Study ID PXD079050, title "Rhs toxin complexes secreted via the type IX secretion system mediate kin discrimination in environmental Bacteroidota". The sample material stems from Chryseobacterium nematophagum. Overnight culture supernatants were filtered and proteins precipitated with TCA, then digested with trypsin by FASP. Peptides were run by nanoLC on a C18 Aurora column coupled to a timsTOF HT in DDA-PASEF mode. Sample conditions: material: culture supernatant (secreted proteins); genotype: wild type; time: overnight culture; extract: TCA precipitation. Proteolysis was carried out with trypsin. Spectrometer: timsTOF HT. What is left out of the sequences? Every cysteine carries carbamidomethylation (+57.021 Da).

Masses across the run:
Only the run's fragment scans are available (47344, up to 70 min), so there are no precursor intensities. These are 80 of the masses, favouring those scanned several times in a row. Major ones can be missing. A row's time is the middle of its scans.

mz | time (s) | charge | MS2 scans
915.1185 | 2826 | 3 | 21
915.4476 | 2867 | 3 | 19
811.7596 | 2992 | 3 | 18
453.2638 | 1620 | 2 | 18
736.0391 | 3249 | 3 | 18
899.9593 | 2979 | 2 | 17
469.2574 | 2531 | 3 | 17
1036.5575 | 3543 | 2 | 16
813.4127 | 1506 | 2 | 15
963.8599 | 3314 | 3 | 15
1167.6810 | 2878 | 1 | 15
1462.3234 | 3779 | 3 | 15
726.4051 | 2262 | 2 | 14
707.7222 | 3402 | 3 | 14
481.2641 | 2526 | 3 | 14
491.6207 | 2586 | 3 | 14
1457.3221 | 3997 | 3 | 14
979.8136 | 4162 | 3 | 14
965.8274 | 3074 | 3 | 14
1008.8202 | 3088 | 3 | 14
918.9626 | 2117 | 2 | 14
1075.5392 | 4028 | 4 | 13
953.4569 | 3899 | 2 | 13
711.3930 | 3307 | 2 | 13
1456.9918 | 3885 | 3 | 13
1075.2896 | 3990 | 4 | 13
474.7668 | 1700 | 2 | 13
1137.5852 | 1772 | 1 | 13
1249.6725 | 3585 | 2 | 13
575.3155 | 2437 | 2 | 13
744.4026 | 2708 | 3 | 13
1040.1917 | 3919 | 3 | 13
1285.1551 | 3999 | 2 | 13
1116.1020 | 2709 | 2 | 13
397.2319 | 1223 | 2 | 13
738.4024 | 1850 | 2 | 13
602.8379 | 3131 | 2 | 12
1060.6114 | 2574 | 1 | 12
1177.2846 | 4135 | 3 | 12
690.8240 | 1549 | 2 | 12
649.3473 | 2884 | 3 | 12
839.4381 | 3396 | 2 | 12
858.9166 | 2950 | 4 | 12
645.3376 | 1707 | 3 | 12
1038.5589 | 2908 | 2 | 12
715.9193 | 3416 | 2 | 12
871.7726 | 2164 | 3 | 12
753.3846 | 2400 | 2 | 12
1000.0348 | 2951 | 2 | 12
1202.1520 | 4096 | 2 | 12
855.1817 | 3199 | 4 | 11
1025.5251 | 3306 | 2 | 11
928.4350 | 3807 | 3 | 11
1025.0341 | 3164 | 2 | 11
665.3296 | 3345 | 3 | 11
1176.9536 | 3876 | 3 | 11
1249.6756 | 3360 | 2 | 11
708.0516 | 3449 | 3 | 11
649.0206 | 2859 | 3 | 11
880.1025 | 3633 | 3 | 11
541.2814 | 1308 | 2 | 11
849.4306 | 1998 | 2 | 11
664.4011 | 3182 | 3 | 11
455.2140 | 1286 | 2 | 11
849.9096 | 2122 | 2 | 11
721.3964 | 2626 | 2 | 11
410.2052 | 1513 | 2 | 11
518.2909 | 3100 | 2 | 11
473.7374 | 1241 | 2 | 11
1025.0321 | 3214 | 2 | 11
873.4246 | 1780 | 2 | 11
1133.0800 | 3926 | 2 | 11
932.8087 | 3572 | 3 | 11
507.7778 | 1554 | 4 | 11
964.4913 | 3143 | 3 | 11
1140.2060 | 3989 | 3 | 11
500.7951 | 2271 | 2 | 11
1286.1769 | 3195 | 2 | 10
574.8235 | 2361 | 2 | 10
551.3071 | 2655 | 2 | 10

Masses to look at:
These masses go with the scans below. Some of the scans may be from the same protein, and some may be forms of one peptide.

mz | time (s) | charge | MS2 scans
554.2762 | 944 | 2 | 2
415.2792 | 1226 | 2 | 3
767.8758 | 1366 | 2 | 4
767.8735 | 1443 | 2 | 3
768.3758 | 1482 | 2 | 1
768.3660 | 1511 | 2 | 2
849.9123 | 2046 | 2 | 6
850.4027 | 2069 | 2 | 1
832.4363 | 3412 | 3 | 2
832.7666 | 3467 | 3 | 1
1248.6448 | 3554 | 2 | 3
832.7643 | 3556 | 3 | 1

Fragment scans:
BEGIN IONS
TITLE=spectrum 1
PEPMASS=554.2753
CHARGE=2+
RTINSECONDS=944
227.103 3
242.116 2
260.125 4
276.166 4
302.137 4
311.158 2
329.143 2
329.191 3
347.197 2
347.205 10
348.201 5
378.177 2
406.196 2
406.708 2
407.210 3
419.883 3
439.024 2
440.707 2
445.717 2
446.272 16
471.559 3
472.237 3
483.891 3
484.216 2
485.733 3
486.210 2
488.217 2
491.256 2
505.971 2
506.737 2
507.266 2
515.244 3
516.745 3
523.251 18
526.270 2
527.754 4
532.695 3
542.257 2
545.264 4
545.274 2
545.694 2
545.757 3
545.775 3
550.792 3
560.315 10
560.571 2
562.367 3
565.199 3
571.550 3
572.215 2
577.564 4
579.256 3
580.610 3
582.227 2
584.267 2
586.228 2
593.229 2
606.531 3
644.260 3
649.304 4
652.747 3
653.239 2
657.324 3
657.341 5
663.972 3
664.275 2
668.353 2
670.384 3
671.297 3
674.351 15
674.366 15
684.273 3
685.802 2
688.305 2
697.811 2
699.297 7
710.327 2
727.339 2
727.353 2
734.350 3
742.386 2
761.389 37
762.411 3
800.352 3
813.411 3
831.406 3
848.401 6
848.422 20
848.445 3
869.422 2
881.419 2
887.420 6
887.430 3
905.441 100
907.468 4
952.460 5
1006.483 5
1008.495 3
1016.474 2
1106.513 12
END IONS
Best candidate: TTGSSNNVATR (high)
Protein: T9SS C-terminal target domain-containing protein (D1632_10965, A0A3M7LF37)
Fragment ions:
- 276.166: y2 +TR
- 347.205: y3 +A
- 446.272: y4 +V
- 560.315: y5 +N
- 674.351: y6 +N
- 761.389: y7 +S
- 848.422: y8 +S
- 905.441: y9 +G
- 1006.483: y10 +T
- 260.125: b3 +TTG
- 329.191: y3-H2O
- 657.324: y6-NH3
- 831.406: y8-NH3
- 887.430: y9-H2O
- 242.116: b3-H2O
- 329.143: b4-H2O
- 644.260: b7-H2O
- 545.264: parent-H2O++
- 545.757: parent-NH3++

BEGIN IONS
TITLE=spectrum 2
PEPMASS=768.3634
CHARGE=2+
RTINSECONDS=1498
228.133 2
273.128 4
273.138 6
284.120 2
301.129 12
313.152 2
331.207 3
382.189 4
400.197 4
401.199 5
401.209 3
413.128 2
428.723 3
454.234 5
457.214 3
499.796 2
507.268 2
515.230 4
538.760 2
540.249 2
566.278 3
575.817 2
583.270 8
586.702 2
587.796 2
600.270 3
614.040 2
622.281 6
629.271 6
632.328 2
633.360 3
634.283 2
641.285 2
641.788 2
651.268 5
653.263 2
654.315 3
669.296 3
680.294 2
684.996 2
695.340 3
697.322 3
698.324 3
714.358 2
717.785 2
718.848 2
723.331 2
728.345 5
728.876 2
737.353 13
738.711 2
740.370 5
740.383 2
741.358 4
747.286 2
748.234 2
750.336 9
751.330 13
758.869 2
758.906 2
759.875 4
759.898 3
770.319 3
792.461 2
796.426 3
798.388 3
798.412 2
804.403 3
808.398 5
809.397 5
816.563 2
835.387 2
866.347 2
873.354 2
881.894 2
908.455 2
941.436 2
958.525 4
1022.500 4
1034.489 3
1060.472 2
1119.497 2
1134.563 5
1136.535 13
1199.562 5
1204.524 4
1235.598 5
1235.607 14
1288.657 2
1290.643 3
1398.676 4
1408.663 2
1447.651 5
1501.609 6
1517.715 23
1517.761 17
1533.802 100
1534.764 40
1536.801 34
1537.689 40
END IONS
Best candidate: HYVNN(+0.98)VAYQN(+0.98)GVR (very low); HYVN(+0.98)NVAYQN(+0.98)GVR (very low); HYVNN(+0.98)VAYQ(+0.98)NGVR (very low); HYVN(+0.98)NVAYQ(+0.98)NGVR (very low)
Protein: T9SS C-terminal target domain-containing protein (D1632_10965, A0A3M7LF37)
Fragment ions for the first candidate:
- 331.207: y3 +GVR
- 737.353: y6 +YQN(+0.98)
- 808.398: y7 +A
- 454.234: y8++ +V
- 1022.500: y9 +N(+0.98)
- 1136.535: y10 +N
- 1235.598: y11 +V
- 1398.676: y12 +Y
- 301.129: b2 +HY
- 400.197: b3 +V
- 629.271: b5 +NN(+0.98)
- 728.345: b6 +V
- 1119.497: y10-NH3
- 382.189: b3-H2O
- 273.138: a2
- 809.397: y7 isotope

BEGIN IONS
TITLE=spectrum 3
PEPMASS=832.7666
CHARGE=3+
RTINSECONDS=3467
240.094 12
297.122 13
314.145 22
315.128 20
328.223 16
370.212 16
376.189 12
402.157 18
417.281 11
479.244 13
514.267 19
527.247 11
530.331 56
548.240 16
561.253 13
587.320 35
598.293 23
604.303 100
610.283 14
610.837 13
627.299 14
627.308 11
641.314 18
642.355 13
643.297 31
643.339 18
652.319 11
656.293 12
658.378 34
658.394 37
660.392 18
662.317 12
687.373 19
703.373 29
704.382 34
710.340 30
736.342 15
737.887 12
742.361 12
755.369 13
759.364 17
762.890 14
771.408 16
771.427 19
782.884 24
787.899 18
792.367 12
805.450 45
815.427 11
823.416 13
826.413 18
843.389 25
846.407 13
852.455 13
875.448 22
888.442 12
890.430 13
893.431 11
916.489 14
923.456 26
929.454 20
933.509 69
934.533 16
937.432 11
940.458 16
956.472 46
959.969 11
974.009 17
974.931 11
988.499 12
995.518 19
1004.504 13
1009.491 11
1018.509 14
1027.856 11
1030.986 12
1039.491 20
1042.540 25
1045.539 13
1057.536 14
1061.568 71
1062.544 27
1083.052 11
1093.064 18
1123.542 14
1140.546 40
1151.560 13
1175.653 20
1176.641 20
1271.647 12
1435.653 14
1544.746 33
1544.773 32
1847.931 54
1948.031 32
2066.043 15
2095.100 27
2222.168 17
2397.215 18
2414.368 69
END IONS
Best candidate: ANQVTQSNITTYLQ(+0.98)QFQNLGVK (fairly high); ANQVTQSNITTYLQQFQNLGVK with an M+1 precursor (very low)
Protein: T9SS C-terminal target domain-containing protein (D1632_10965, A0A3M7LF37)
Fragment ions for the first candidate:
- 530.331: y5
- 658.394: y6 +Q
- 805.450: y7 +F
- 933.509: y8 +Q
- 1062.544: y9 +Q(+0.98)
- 1175.653: y10 +L
- 1042.540: y18++
- 314.145: b3 +ANQ
- 514.267: b5 +VT
- 843.389: b8 +QSN
- 956.472: b9 +I
- 1057.536: b10 +T
- 916.489: y8-NH3
- 1045.539: y9-NH3
- 875.448: y15-H2O++
- 2066.043: y18-H2O
- 1083.052: y19-H2O++
- 297.122: b3-NH3
- 1140.546: b11-H2O

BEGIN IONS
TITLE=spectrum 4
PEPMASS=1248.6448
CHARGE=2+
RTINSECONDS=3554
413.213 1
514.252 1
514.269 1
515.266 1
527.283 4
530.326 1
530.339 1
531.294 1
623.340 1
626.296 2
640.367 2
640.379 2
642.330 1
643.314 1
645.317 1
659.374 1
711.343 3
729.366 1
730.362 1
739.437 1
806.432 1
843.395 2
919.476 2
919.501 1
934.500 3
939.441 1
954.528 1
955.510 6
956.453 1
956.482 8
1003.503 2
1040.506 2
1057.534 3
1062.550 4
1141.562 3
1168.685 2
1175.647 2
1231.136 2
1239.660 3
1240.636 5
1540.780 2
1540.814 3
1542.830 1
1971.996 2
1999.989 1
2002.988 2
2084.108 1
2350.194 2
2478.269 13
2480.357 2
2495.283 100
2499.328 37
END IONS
Same neutral mass as scan 3, in a different charge state. A modification may sit on another residue here, which would move the fragments between the two sites. The peaks in common include that scan's b5, b8, b9, b10, y5, y9 and y10.
Best candidate: ANQVTQSNITTYLQQFQ(+0.98)NLGVK (fairly high); ANQVTQSNITTYLQQFQN(+0.98)LGVK (very low)
Protein: T9SS C-terminal target domain-containing protein (D1632_10965, A0A3M7LF37)
Fragment ions for the first candidate:
- 530.326: y5
- 659.374: y6 +Q(+0.98)
- 806.432: y7 +F
- 934.500: y8 +Q
- 1062.550: y9 +Q
- 1175.647: y10 +L
- 1540.814: y13 +TTY
- 413.213: b4
- 514.269: b5 +T
- 642.330: b6 +Q
- 729.366: b7 +S
- 843.395: b8 +N
- 956.482: b9 +I
- 1057.534: b10 +T
- 2350.194: b21
- 919.476: y16-NH3++
- 711.343: b7-H2O
- 939.441: b9-NH3
- 1040.506: b10-NH3
- 1141.562: b11-NH3

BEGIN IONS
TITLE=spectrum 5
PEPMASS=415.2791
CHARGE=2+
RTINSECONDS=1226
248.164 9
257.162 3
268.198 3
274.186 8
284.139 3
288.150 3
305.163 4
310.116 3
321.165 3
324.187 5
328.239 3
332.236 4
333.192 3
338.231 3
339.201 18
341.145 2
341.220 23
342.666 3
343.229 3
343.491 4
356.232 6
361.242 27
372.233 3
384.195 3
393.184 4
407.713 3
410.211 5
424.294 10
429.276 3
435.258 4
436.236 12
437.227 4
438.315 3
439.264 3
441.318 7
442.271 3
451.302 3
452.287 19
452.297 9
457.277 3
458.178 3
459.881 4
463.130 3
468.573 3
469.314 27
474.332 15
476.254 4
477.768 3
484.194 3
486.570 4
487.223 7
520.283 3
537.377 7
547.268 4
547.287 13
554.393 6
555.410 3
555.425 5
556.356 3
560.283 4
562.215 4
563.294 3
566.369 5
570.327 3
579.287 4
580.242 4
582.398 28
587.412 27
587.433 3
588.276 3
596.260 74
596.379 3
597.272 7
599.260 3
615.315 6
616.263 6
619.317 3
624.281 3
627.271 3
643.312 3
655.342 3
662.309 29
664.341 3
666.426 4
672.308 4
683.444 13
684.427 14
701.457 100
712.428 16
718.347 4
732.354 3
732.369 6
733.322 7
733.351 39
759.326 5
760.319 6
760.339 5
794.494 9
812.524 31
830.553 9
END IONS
Best candidate: KNLIITK (high)
Protein: T9SS C-terminal target domain-containing protein (D1632_10965, A0A3M7LF37)
Fragment ions:
- 248.164: y2 +TK
- 361.242: y3 +I
- 474.332: y4 +I
- 587.412: y5 +L
- 701.457: y6 +N
- 356.232: b3 +KNL
- 469.314: b4 +I
- 582.398: b5 +I
- 683.444: b6 +T
- 343.229: y3-H2O
- 684.427: y6-NH3
- 339.201: b3-NH3
- 451.302: b4-H2O
- 452.287: b4-NH3
- 666.426: b6-NH3
- 328.239: a3
- 441.318: a4
- 341.220: NLI internal

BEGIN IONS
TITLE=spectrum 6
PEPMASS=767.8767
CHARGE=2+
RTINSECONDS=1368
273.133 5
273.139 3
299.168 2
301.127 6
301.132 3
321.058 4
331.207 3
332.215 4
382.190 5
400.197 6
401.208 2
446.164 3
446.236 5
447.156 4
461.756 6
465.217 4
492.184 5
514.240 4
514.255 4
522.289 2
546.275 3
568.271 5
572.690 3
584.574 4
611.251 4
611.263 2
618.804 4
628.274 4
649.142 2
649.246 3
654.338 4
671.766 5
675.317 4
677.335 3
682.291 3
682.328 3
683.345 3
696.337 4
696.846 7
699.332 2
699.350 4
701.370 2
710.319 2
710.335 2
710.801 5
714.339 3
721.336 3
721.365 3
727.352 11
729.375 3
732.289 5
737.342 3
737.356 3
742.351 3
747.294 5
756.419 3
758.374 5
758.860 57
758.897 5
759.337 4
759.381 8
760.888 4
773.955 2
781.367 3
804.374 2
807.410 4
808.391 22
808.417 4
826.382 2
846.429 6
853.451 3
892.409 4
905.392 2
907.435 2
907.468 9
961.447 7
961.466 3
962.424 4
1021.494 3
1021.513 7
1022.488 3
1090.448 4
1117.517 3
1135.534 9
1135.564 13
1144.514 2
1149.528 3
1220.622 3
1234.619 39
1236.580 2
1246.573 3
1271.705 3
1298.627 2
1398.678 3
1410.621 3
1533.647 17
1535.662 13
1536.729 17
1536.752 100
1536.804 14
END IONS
Best candidate: HYVNNVAYQN(+0.98)GVR (fairly high)
Protein: T9SS C-terminal target domain-containing protein (D1632_10965, A0A3M7LF37)
Fragment ions:
- 331.207: y3 +GVR
- 446.236: y4 +N(+0.98)
- 737.356: y6 +YQ
- 808.391: y7 +A
- 907.468: y8 +V
- 1021.513: y9 +N
- 1135.564: y10 +N
- 568.271: y10++
- 1234.619: y11 +V
- 699.350: y12++ +Y
- 301.132: b2 +HY
- 400.197: b3 +V
- 514.240: b4 +N
- 628.274: b5 +N
- 727.352: b6 +V
- 961.447: b8 +AY
- 382.190: b3-H2O
- 611.263: b5-NH3
- 710.319: b6-NH3
- 781.367: b7-NH3
- 273.133: a2
- 758.860: parent-H2O++

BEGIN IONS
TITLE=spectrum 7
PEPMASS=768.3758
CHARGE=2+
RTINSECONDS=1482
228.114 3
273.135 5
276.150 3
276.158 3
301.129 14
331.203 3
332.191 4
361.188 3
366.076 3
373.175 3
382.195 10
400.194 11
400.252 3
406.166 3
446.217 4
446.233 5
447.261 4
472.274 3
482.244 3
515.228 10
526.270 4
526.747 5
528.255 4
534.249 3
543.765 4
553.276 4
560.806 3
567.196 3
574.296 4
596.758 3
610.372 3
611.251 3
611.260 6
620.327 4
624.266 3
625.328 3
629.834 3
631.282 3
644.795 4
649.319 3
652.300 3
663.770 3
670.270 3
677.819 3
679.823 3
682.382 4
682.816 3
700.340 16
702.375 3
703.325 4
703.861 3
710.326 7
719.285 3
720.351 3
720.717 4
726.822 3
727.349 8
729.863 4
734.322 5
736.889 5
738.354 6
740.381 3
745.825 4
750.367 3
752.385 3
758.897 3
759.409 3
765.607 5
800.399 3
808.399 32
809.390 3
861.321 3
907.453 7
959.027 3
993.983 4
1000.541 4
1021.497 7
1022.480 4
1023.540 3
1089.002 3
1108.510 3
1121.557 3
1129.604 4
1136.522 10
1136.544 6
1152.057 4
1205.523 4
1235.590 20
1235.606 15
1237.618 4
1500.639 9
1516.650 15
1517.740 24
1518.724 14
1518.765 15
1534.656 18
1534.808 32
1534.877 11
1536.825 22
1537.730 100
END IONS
Compared with scan 6, the neutral mass is about 1.00 Da heavier. Recurring here: that scan's b2, b3, y3, y4, y7, y8 and y9. Shifted by that mass: that scan's b4 to 515.228, y10 to 1136.544, y11 to 1235.606.
Best candidate: HYVN(+0.98)NVAYQN(+0.98)GVR (fairly high)
Protein: T9SS C-terminal target domain-containing protein (D1632_10965, A0A3M7LF37)
Fragment ions:
- 331.203: y3 +GVR
- 446.233: y4 +N(+0.98)
- 574.296: y5 +Q
- 808.399: y7 +AY
- 907.453: y8 +V
- 1021.497: y9 +N
- 1136.544: y10 +N(+0.98)
- 1235.606: y11 +V
- 301.129: b2 +HY
- 400.194: b3 +V
- 515.228: b4 +N(+0.98)
- 1205.523: b10
- 611.260: b5-H2O
- 710.326: b6-H2O
- 273.135: a2

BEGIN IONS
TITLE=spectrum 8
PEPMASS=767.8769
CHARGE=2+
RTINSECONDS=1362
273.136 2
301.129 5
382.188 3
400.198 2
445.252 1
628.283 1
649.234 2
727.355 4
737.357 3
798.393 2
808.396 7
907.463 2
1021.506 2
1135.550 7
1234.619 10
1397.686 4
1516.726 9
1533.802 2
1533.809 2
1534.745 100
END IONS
The same precursor as scan 6 and at about the same time. A modification may sit on another residue here, which would move the fragments between the two sites. Recurring here: scan 6's b5, b6, y6, y7, y8, y9, y10 and y11.
Best candidate: HYVNNVAYQ(+0.98)NGVR (fairly high); HYVNNVAYQN(+0.98)GVR (very low)
Protein: T9SS C-terminal target domain-containing protein (D1632_10965, A0A3M7LF37)
Fragment ions for the first candidate:
- 445.252: y4
- 737.357: y6 +YQ(+0.98)
- 808.396: y7 +A
- 907.463: y8 +V
- 1021.506: y9 +N
- 1135.550: y10 +N
- 1234.619: y11 +V
- 1397.686: y12 +Y
- 301.129: b2 +HY
- 400.198: b3 +V
- 628.283: b5 +NN
- 727.355: b6 +V
- 798.393: b7 +A
- 382.188: b3-H2O
- 273.136: a2
- 1534.745: parent

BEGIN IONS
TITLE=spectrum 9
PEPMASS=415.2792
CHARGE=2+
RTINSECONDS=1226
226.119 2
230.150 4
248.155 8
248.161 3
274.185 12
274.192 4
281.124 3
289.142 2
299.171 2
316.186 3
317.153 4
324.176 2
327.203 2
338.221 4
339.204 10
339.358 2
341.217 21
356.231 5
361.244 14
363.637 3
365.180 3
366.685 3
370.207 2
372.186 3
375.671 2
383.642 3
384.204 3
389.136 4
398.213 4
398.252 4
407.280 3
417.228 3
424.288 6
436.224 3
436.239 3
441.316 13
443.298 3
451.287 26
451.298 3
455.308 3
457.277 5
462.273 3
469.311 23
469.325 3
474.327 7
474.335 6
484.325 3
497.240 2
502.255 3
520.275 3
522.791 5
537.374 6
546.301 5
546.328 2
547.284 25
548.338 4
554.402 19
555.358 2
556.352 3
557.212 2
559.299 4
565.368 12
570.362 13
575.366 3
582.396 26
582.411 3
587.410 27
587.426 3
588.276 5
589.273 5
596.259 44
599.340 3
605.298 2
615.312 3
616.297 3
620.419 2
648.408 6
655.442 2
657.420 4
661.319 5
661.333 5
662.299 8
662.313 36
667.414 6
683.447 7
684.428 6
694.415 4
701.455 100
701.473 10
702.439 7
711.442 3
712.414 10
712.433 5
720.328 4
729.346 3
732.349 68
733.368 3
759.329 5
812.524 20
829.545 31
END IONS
Same precursor as scan 5 and at about the same time. The peaks in common include scan 5's b4, b5, b6, y2, y3, y4, y5 and y6.
Best candidate: KNLIITK (high)
Protein: T9SS C-terminal target domain-containing protein (D1632_10965, A0A3M7LF37)
Fragment ions:
- 248.161: y2 +TK
- 361.244: y3 +I
- 474.327: y4 +I
- 587.410: y5 +L
- 701.455: y6 +N
- 356.231: b3 +KNL
- 469.311: b4 +I
- 582.396: b5 +I
- 683.447: b6 +T
- 230.150: y2-H2O
- 684.428: y6-NH3
- 226.119: b2-NH3
- 338.221: b3-H2O
- 339.204: b3-NH3
- 451.298: b4-H2O
- 565.368: b5-NH3
- 441.316: a4
- 554.402: a5
- 829.545: parent
- 341.217: NLI internal

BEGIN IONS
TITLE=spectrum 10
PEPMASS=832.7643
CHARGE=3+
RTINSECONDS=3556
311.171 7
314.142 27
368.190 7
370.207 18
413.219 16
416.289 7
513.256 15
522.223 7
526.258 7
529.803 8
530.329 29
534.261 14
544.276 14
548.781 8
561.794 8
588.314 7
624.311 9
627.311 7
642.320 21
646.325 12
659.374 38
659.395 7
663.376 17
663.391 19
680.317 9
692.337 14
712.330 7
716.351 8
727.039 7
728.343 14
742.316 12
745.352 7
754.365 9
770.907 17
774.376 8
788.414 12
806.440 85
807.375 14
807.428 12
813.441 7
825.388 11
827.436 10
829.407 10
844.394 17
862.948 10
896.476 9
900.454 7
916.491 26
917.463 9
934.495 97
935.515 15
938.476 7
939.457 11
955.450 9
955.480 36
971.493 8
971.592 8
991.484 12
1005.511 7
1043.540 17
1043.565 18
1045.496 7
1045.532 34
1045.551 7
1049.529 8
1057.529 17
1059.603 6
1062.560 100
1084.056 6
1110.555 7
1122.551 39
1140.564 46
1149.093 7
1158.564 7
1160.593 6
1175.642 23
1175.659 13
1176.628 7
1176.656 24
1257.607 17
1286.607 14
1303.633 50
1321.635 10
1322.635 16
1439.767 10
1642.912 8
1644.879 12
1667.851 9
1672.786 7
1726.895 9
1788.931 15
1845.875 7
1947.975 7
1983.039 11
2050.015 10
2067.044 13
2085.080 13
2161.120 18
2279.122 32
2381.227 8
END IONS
Same neutral mass as scan 4, at another charge and at about the same time. Shared peaks include scan 4's b6, b10, y5, y6, y7, y8, y9 and y10.
Best candidate: ANQVTQSNITTYLQQFQ(+0.98)NLGVK (high)
Protein: T9SS C-terminal target domain-containing protein (D1632_10965, A0A3M7LF37)
Fragment ions:
- 416.289: y4
- 530.329: y5 +N
- 659.374: y6 +Q(+0.98)
- 806.440: y7 +F
- 934.495: y8 +Q
- 1062.560: y9 +Q
- 1175.642: y10 +L
- 588.314: y10++
- 1439.767: y12 +TY
- 770.907: y13++ +T
- 827.436: y14++ +I
- 1983.039: y17 +QSN
- 314.142: b3 +ANQ
- 413.219: b4 +V
- 642.320: b6 +TQ
- 1057.529: b10
- 1158.564: b11 +T
- 1321.635: b12 +Y
- 917.463: y8-NH3
- 1045.532: y9-NH3
- 2067.044: y18-NH3
- 624.311: b6-H2O
- 712.330: b7-NH3
- 825.388: b8-H2O
- 938.476: b9-H2O
- 939.457: b9-NH3
- 1140.564: b11-H2O
- 1303.633: b12-H2O
- 370.207: LQQ internal
- 1322.635: b12 isotope

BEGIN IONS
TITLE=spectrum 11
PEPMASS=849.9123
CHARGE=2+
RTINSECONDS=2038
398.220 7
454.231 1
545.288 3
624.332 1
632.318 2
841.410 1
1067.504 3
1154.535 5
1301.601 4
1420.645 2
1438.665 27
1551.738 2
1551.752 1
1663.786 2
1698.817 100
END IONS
Best candidate: FIHFSGEEQGLYGSK (high)
Protein: T9SS C-terminal target domain-containing protein (D1632_10965, A0A3M7LF37)
Fragment ions:
- 454.231: y4
- 624.332: y6 +GL
- 1067.504: y10
- 1154.535: y11 +S
- 1301.601: y12 +F
- 1438.665: y13 +H
- 1551.738: y14 +I
- 398.220: b3 +FIH
- 545.288: b4 +F
- 632.318: b5 +S
- 1420.645: y13-H2O
- 1698.817: parent

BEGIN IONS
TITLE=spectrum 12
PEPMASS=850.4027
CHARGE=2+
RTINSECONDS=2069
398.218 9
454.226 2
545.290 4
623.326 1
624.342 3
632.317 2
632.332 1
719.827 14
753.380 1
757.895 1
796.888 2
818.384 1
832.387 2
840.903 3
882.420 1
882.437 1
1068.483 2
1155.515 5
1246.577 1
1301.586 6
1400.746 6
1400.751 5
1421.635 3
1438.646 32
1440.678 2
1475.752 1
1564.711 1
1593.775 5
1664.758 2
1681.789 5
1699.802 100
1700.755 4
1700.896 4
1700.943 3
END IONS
Relative to scan 11, the neutral mass is about 0.98 Da heavier. The peaks in common include scan 11's b3, b4, b5, y4 and y6. Moved by the same mass: scan 11's y10 to 1068.483, y11 to 1155.515.
Best candidate: FIHFSGEEQ(+0.98)GLYGSK (high)
Protein: T9SS C-terminal target domain-containing protein (D1632_10965, A0A3M7LF37)
Fragment ions:
- 454.226: y4
- 624.342: y6 +GL
- 753.380: y7 +Q(+0.98)
- 882.420: y8 +E
- 1068.483: y10 +GE
- 1155.515: y11 +S
- 398.218: b3 +FIH
- 545.290: b4 +F
- 632.317: b5 +S
- 818.384: b7 +GE
- 1246.577: b11
- 1421.635: y13-H2O
- 1699.802: parent

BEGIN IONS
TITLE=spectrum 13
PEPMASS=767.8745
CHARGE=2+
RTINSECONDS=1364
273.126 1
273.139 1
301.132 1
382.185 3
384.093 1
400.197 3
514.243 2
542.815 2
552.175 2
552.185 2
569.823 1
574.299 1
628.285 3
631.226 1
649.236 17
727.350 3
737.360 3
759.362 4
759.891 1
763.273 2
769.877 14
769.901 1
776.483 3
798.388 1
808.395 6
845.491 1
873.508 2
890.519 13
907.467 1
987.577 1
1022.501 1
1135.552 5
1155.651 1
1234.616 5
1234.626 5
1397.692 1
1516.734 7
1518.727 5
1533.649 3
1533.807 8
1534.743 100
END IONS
The same precursor as scan 6 and at about the same time. Recurring here: that scan's b4, b5, b6, y6, y7, y8, y10 and y11.
Best candidate: HYVNNVAYQN(+0.98)GVR (medium); HYVNNVAYQ(+0.98)NGVR (very low)
Protein: T9SS C-terminal target domain-containing protein (D1632_10965, A0A3M7LF37)
Fragment ions for the first candidate:
- 574.299: y5
- 737.360: y6 +Y
- 808.395: y7 +A
- 907.467: y8 +V
- 1135.552: y10 +NN
- 1234.616: y11 +V
- 1397.692: y12 +Y
- 301.132: b2 +HY
- 400.197: b3 +V
- 514.243: b4 +N
- 628.285: b5 +N
- 727.350: b6 +V
- 798.388: b7 +A
- 382.185: b3-H2O
- 273.139: a2
- 759.362: parent-NH3++
- 1534.743: parent

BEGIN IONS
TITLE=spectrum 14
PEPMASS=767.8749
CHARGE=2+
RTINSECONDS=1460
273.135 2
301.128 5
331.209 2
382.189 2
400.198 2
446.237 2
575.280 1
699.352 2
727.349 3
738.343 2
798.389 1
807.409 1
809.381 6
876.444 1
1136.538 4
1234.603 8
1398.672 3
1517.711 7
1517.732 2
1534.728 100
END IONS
The same precursor as scan 6, but 2 min later. Shared peaks include that scan's b2, b3, b6, y3, y4, y11 and y12++.
Best candidate: HYVNNVAYQN(+0.98)GVR (fairly high)
Protein: T9SS C-terminal target domain-containing protein (D1632_10965, A0A3M7LF37)
Fragment ions:
- 331.209: y3 +GVR
- 446.237: y4 +N(+0.98)
- 1234.603: y11
- 699.352: y12++ +Y
- 301.128: b2 +HY
- 400.198: b3 +V
- 727.349: b6 +NNV
- 798.389: b7 +A
- 382.189: b3-H2O
- 273.135: a2

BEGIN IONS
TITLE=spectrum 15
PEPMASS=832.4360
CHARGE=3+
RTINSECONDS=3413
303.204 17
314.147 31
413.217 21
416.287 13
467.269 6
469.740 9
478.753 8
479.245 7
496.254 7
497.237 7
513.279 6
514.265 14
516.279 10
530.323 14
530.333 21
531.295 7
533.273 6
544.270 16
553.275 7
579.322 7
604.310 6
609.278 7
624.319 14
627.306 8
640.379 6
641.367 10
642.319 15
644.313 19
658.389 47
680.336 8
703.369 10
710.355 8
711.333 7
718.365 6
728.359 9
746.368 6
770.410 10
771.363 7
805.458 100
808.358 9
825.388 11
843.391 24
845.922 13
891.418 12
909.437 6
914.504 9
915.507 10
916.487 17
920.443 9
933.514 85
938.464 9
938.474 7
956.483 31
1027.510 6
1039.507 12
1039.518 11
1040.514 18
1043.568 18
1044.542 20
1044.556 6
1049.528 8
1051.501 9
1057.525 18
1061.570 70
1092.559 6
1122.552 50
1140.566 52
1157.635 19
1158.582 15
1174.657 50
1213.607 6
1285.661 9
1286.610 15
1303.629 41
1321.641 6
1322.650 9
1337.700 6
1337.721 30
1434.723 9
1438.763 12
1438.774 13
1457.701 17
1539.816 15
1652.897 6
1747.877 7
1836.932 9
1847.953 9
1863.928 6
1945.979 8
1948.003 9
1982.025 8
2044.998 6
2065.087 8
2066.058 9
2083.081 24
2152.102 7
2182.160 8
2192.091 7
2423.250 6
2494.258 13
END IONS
Against scan 10, this peptide measures about 0.98 Da lighter. Shared peaks include scan 10's b3, b4, b6, b10, b11, b12, y4 and y5. Moved by the same mass: scan 10's y6 to 658.389, y7 to 805.458, y8 to 933.514, y9 to 1061.570, y10 to 1174.657.
Best candidate: ANQVTQSNITTYLQQFQNLGVK (high)
Protein: T9SS C-terminal target domain-containing protein (D1632_10965, A0A3M7LF37)
Fragment ions:
- 303.204: y3 +GVK
- 416.287: y4 +L
- 530.333: y5 +N
- 658.389: y6 +Q
- 805.458: y7 +F
- 933.514: y8 +Q
- 467.269: y8++
- 1061.570: y9 +Q
- 531.295: y9++
- 1174.657: y10 +L
- 1337.721: y11 +Y
- 1438.774: y12 +T
- 1539.816: y13 +T
- 770.410: y13++
- 1652.897: y14 +I
- 1982.025: y17 +QSN
- 2083.081: y18 +T
- 2182.160: y19 +V
- 314.147: b3 +ANQ
- 413.217: b4 +V
- 514.265: b5 +T
- 642.319: b6 +Q
- 843.391: b8 +SN
- 956.483: b9 +I
- 1057.525: b10 +T
- 1158.582: b11 +T
- 1321.641: b12 +Y
- 1434.723: b13 +L
- 641.367: y6-NH3
- 916.487: y8-NH3
- 1044.542: y9-NH3
- 1157.635: y10-NH3
- 579.322: y10-NH3++
- 1836.932: y16-NH3
- 2065.087: y18-H2O
- 2066.058: y18-NH3
- 496.254: b5-H2O
- 497.237: b5-NH3
- 624.319: b6-H2O
- 711.333: b7-H2O
- 825.388: b8-H2O
- 938.474: b9-H2O
- 1039.518: b10-H2O
- 1040.514: b10-NH3
- 1140.566: b11-H2O
- 1303.629: b12-H2O
- 533.273: YLQQ internal
- 1322.650: b12 isotope

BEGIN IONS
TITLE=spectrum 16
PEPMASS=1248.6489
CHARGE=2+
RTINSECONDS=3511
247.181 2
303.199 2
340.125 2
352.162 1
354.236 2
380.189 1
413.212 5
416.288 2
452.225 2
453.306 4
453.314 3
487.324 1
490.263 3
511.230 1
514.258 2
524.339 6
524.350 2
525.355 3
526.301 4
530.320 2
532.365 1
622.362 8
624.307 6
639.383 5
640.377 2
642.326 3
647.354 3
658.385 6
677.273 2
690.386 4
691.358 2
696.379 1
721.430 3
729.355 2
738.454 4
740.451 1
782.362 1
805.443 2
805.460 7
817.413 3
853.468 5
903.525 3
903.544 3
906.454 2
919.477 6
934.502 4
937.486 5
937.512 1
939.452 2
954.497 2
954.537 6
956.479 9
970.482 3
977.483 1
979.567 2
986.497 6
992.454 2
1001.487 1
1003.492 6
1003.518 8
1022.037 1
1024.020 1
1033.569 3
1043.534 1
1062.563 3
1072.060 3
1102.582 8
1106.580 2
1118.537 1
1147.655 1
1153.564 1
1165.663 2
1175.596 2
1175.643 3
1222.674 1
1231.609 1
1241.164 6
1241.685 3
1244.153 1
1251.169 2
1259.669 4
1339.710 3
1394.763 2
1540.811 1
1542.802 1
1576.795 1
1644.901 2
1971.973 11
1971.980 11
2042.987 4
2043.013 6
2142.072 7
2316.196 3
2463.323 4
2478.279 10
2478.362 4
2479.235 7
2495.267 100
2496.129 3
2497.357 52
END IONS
Same neutral mass as scan 3, in a different charge state. A modification may sit on another residue here, which would move the fragments between the two sites. Shared peaks include scan 3's b5, b9, y5, y6, y7, y9 and y10.
Best candidate: ANQVTQSNITTYLQQ(+0.98)FQNLGVK (fairly high)
Protein: T9SS C-terminal target domain-containing protein (D1632_10965, A0A3M7LF37)
Fragment ions:
- 303.199: y3 +GVK
- 416.288: y4 +L
- 530.320: y5 +N
- 658.385: y6 +Q
- 805.460: y7 +F
- 934.502: y8 +Q(+0.98)
- 1062.563: y9 +Q
- 1175.643: y10 +L
- 1540.811: y13 +TTY
- 413.212: b4
- 514.258: b5 +T
- 642.326: b6 +Q
- 729.355: b7 +S
- 956.479: b9 +NI
- 919.477: y16-NH3++
- 624.307: b6-H2O
- 939.452: b9-NH3

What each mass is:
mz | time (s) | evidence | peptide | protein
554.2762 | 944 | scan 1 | TTGSSNNVATR | T9SS C-terminal target domain-containing protein (A0A3M7LF37)
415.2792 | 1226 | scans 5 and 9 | KNLIITK | T9SS C-terminal target domain-containing protein (A0A3M7LF37)
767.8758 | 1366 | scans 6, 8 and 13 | HYVNNVAYQN(+0.98)GVR | T9SS C-terminal target domain-containing protein (A0A3M7LF37)
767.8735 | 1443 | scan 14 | HYVNNVAYQN(+0.98)GVR | T9SS C-terminal target domain-containing protein (A0A3M7LF37)
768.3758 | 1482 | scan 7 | HYVN(+0.98)NVAYQN(+0.98)GVR | T9SS C-terminal target domain-containing protein (A0A3M7LF37)
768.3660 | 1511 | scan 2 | HYVNN(+0.98)VAYQN(+0.98)GVR (site uncertain) | T9SS C-terminal target domain-containing protein (A0A3M7LF37)
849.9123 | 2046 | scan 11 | FIHFSGEEQGLYGSK | T9SS C-terminal target domain-containing protein (A0A3M7LF37)
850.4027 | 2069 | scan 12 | FIHFSGEEQ(+0.98)GLYGSK | T9SS C-terminal target domain-containing protein (A0A3M7LF37)
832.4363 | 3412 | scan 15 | ANQVTQSNITTYLQQFQNLGVK | T9SS C-terminal target domain-containing protein (A0A3M7LF37)
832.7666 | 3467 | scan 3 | ANQVTQSNITTYLQ(+0.98)QFQNLGVK | T9SS C-terminal target domain-containing protein (A0A3M7LF37)
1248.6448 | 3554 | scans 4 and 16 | ANQVTQSNITTYLQQ(+0.98)FQNLGVK | T9SS C-terminal target domain-containing protein (A0A3M7LF37)
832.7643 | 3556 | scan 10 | ANQVTQSNITTYLQQFQ(+0.98)NLGVK | T9SS C-terminal target domain-containing protein (A0A3M7LF37)

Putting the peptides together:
- Scans 1, 2, 3, 4, 5, 6, 7, 8, 9, 10, 11, 12, 13, 14, 15 and 16: 5 peptides of T9SS C-terminal target domain-containing protein (D1632_10965, A0A3M7LF37). These scans cover residues 31-63, 93-99 and 151-178 of its 393 residues.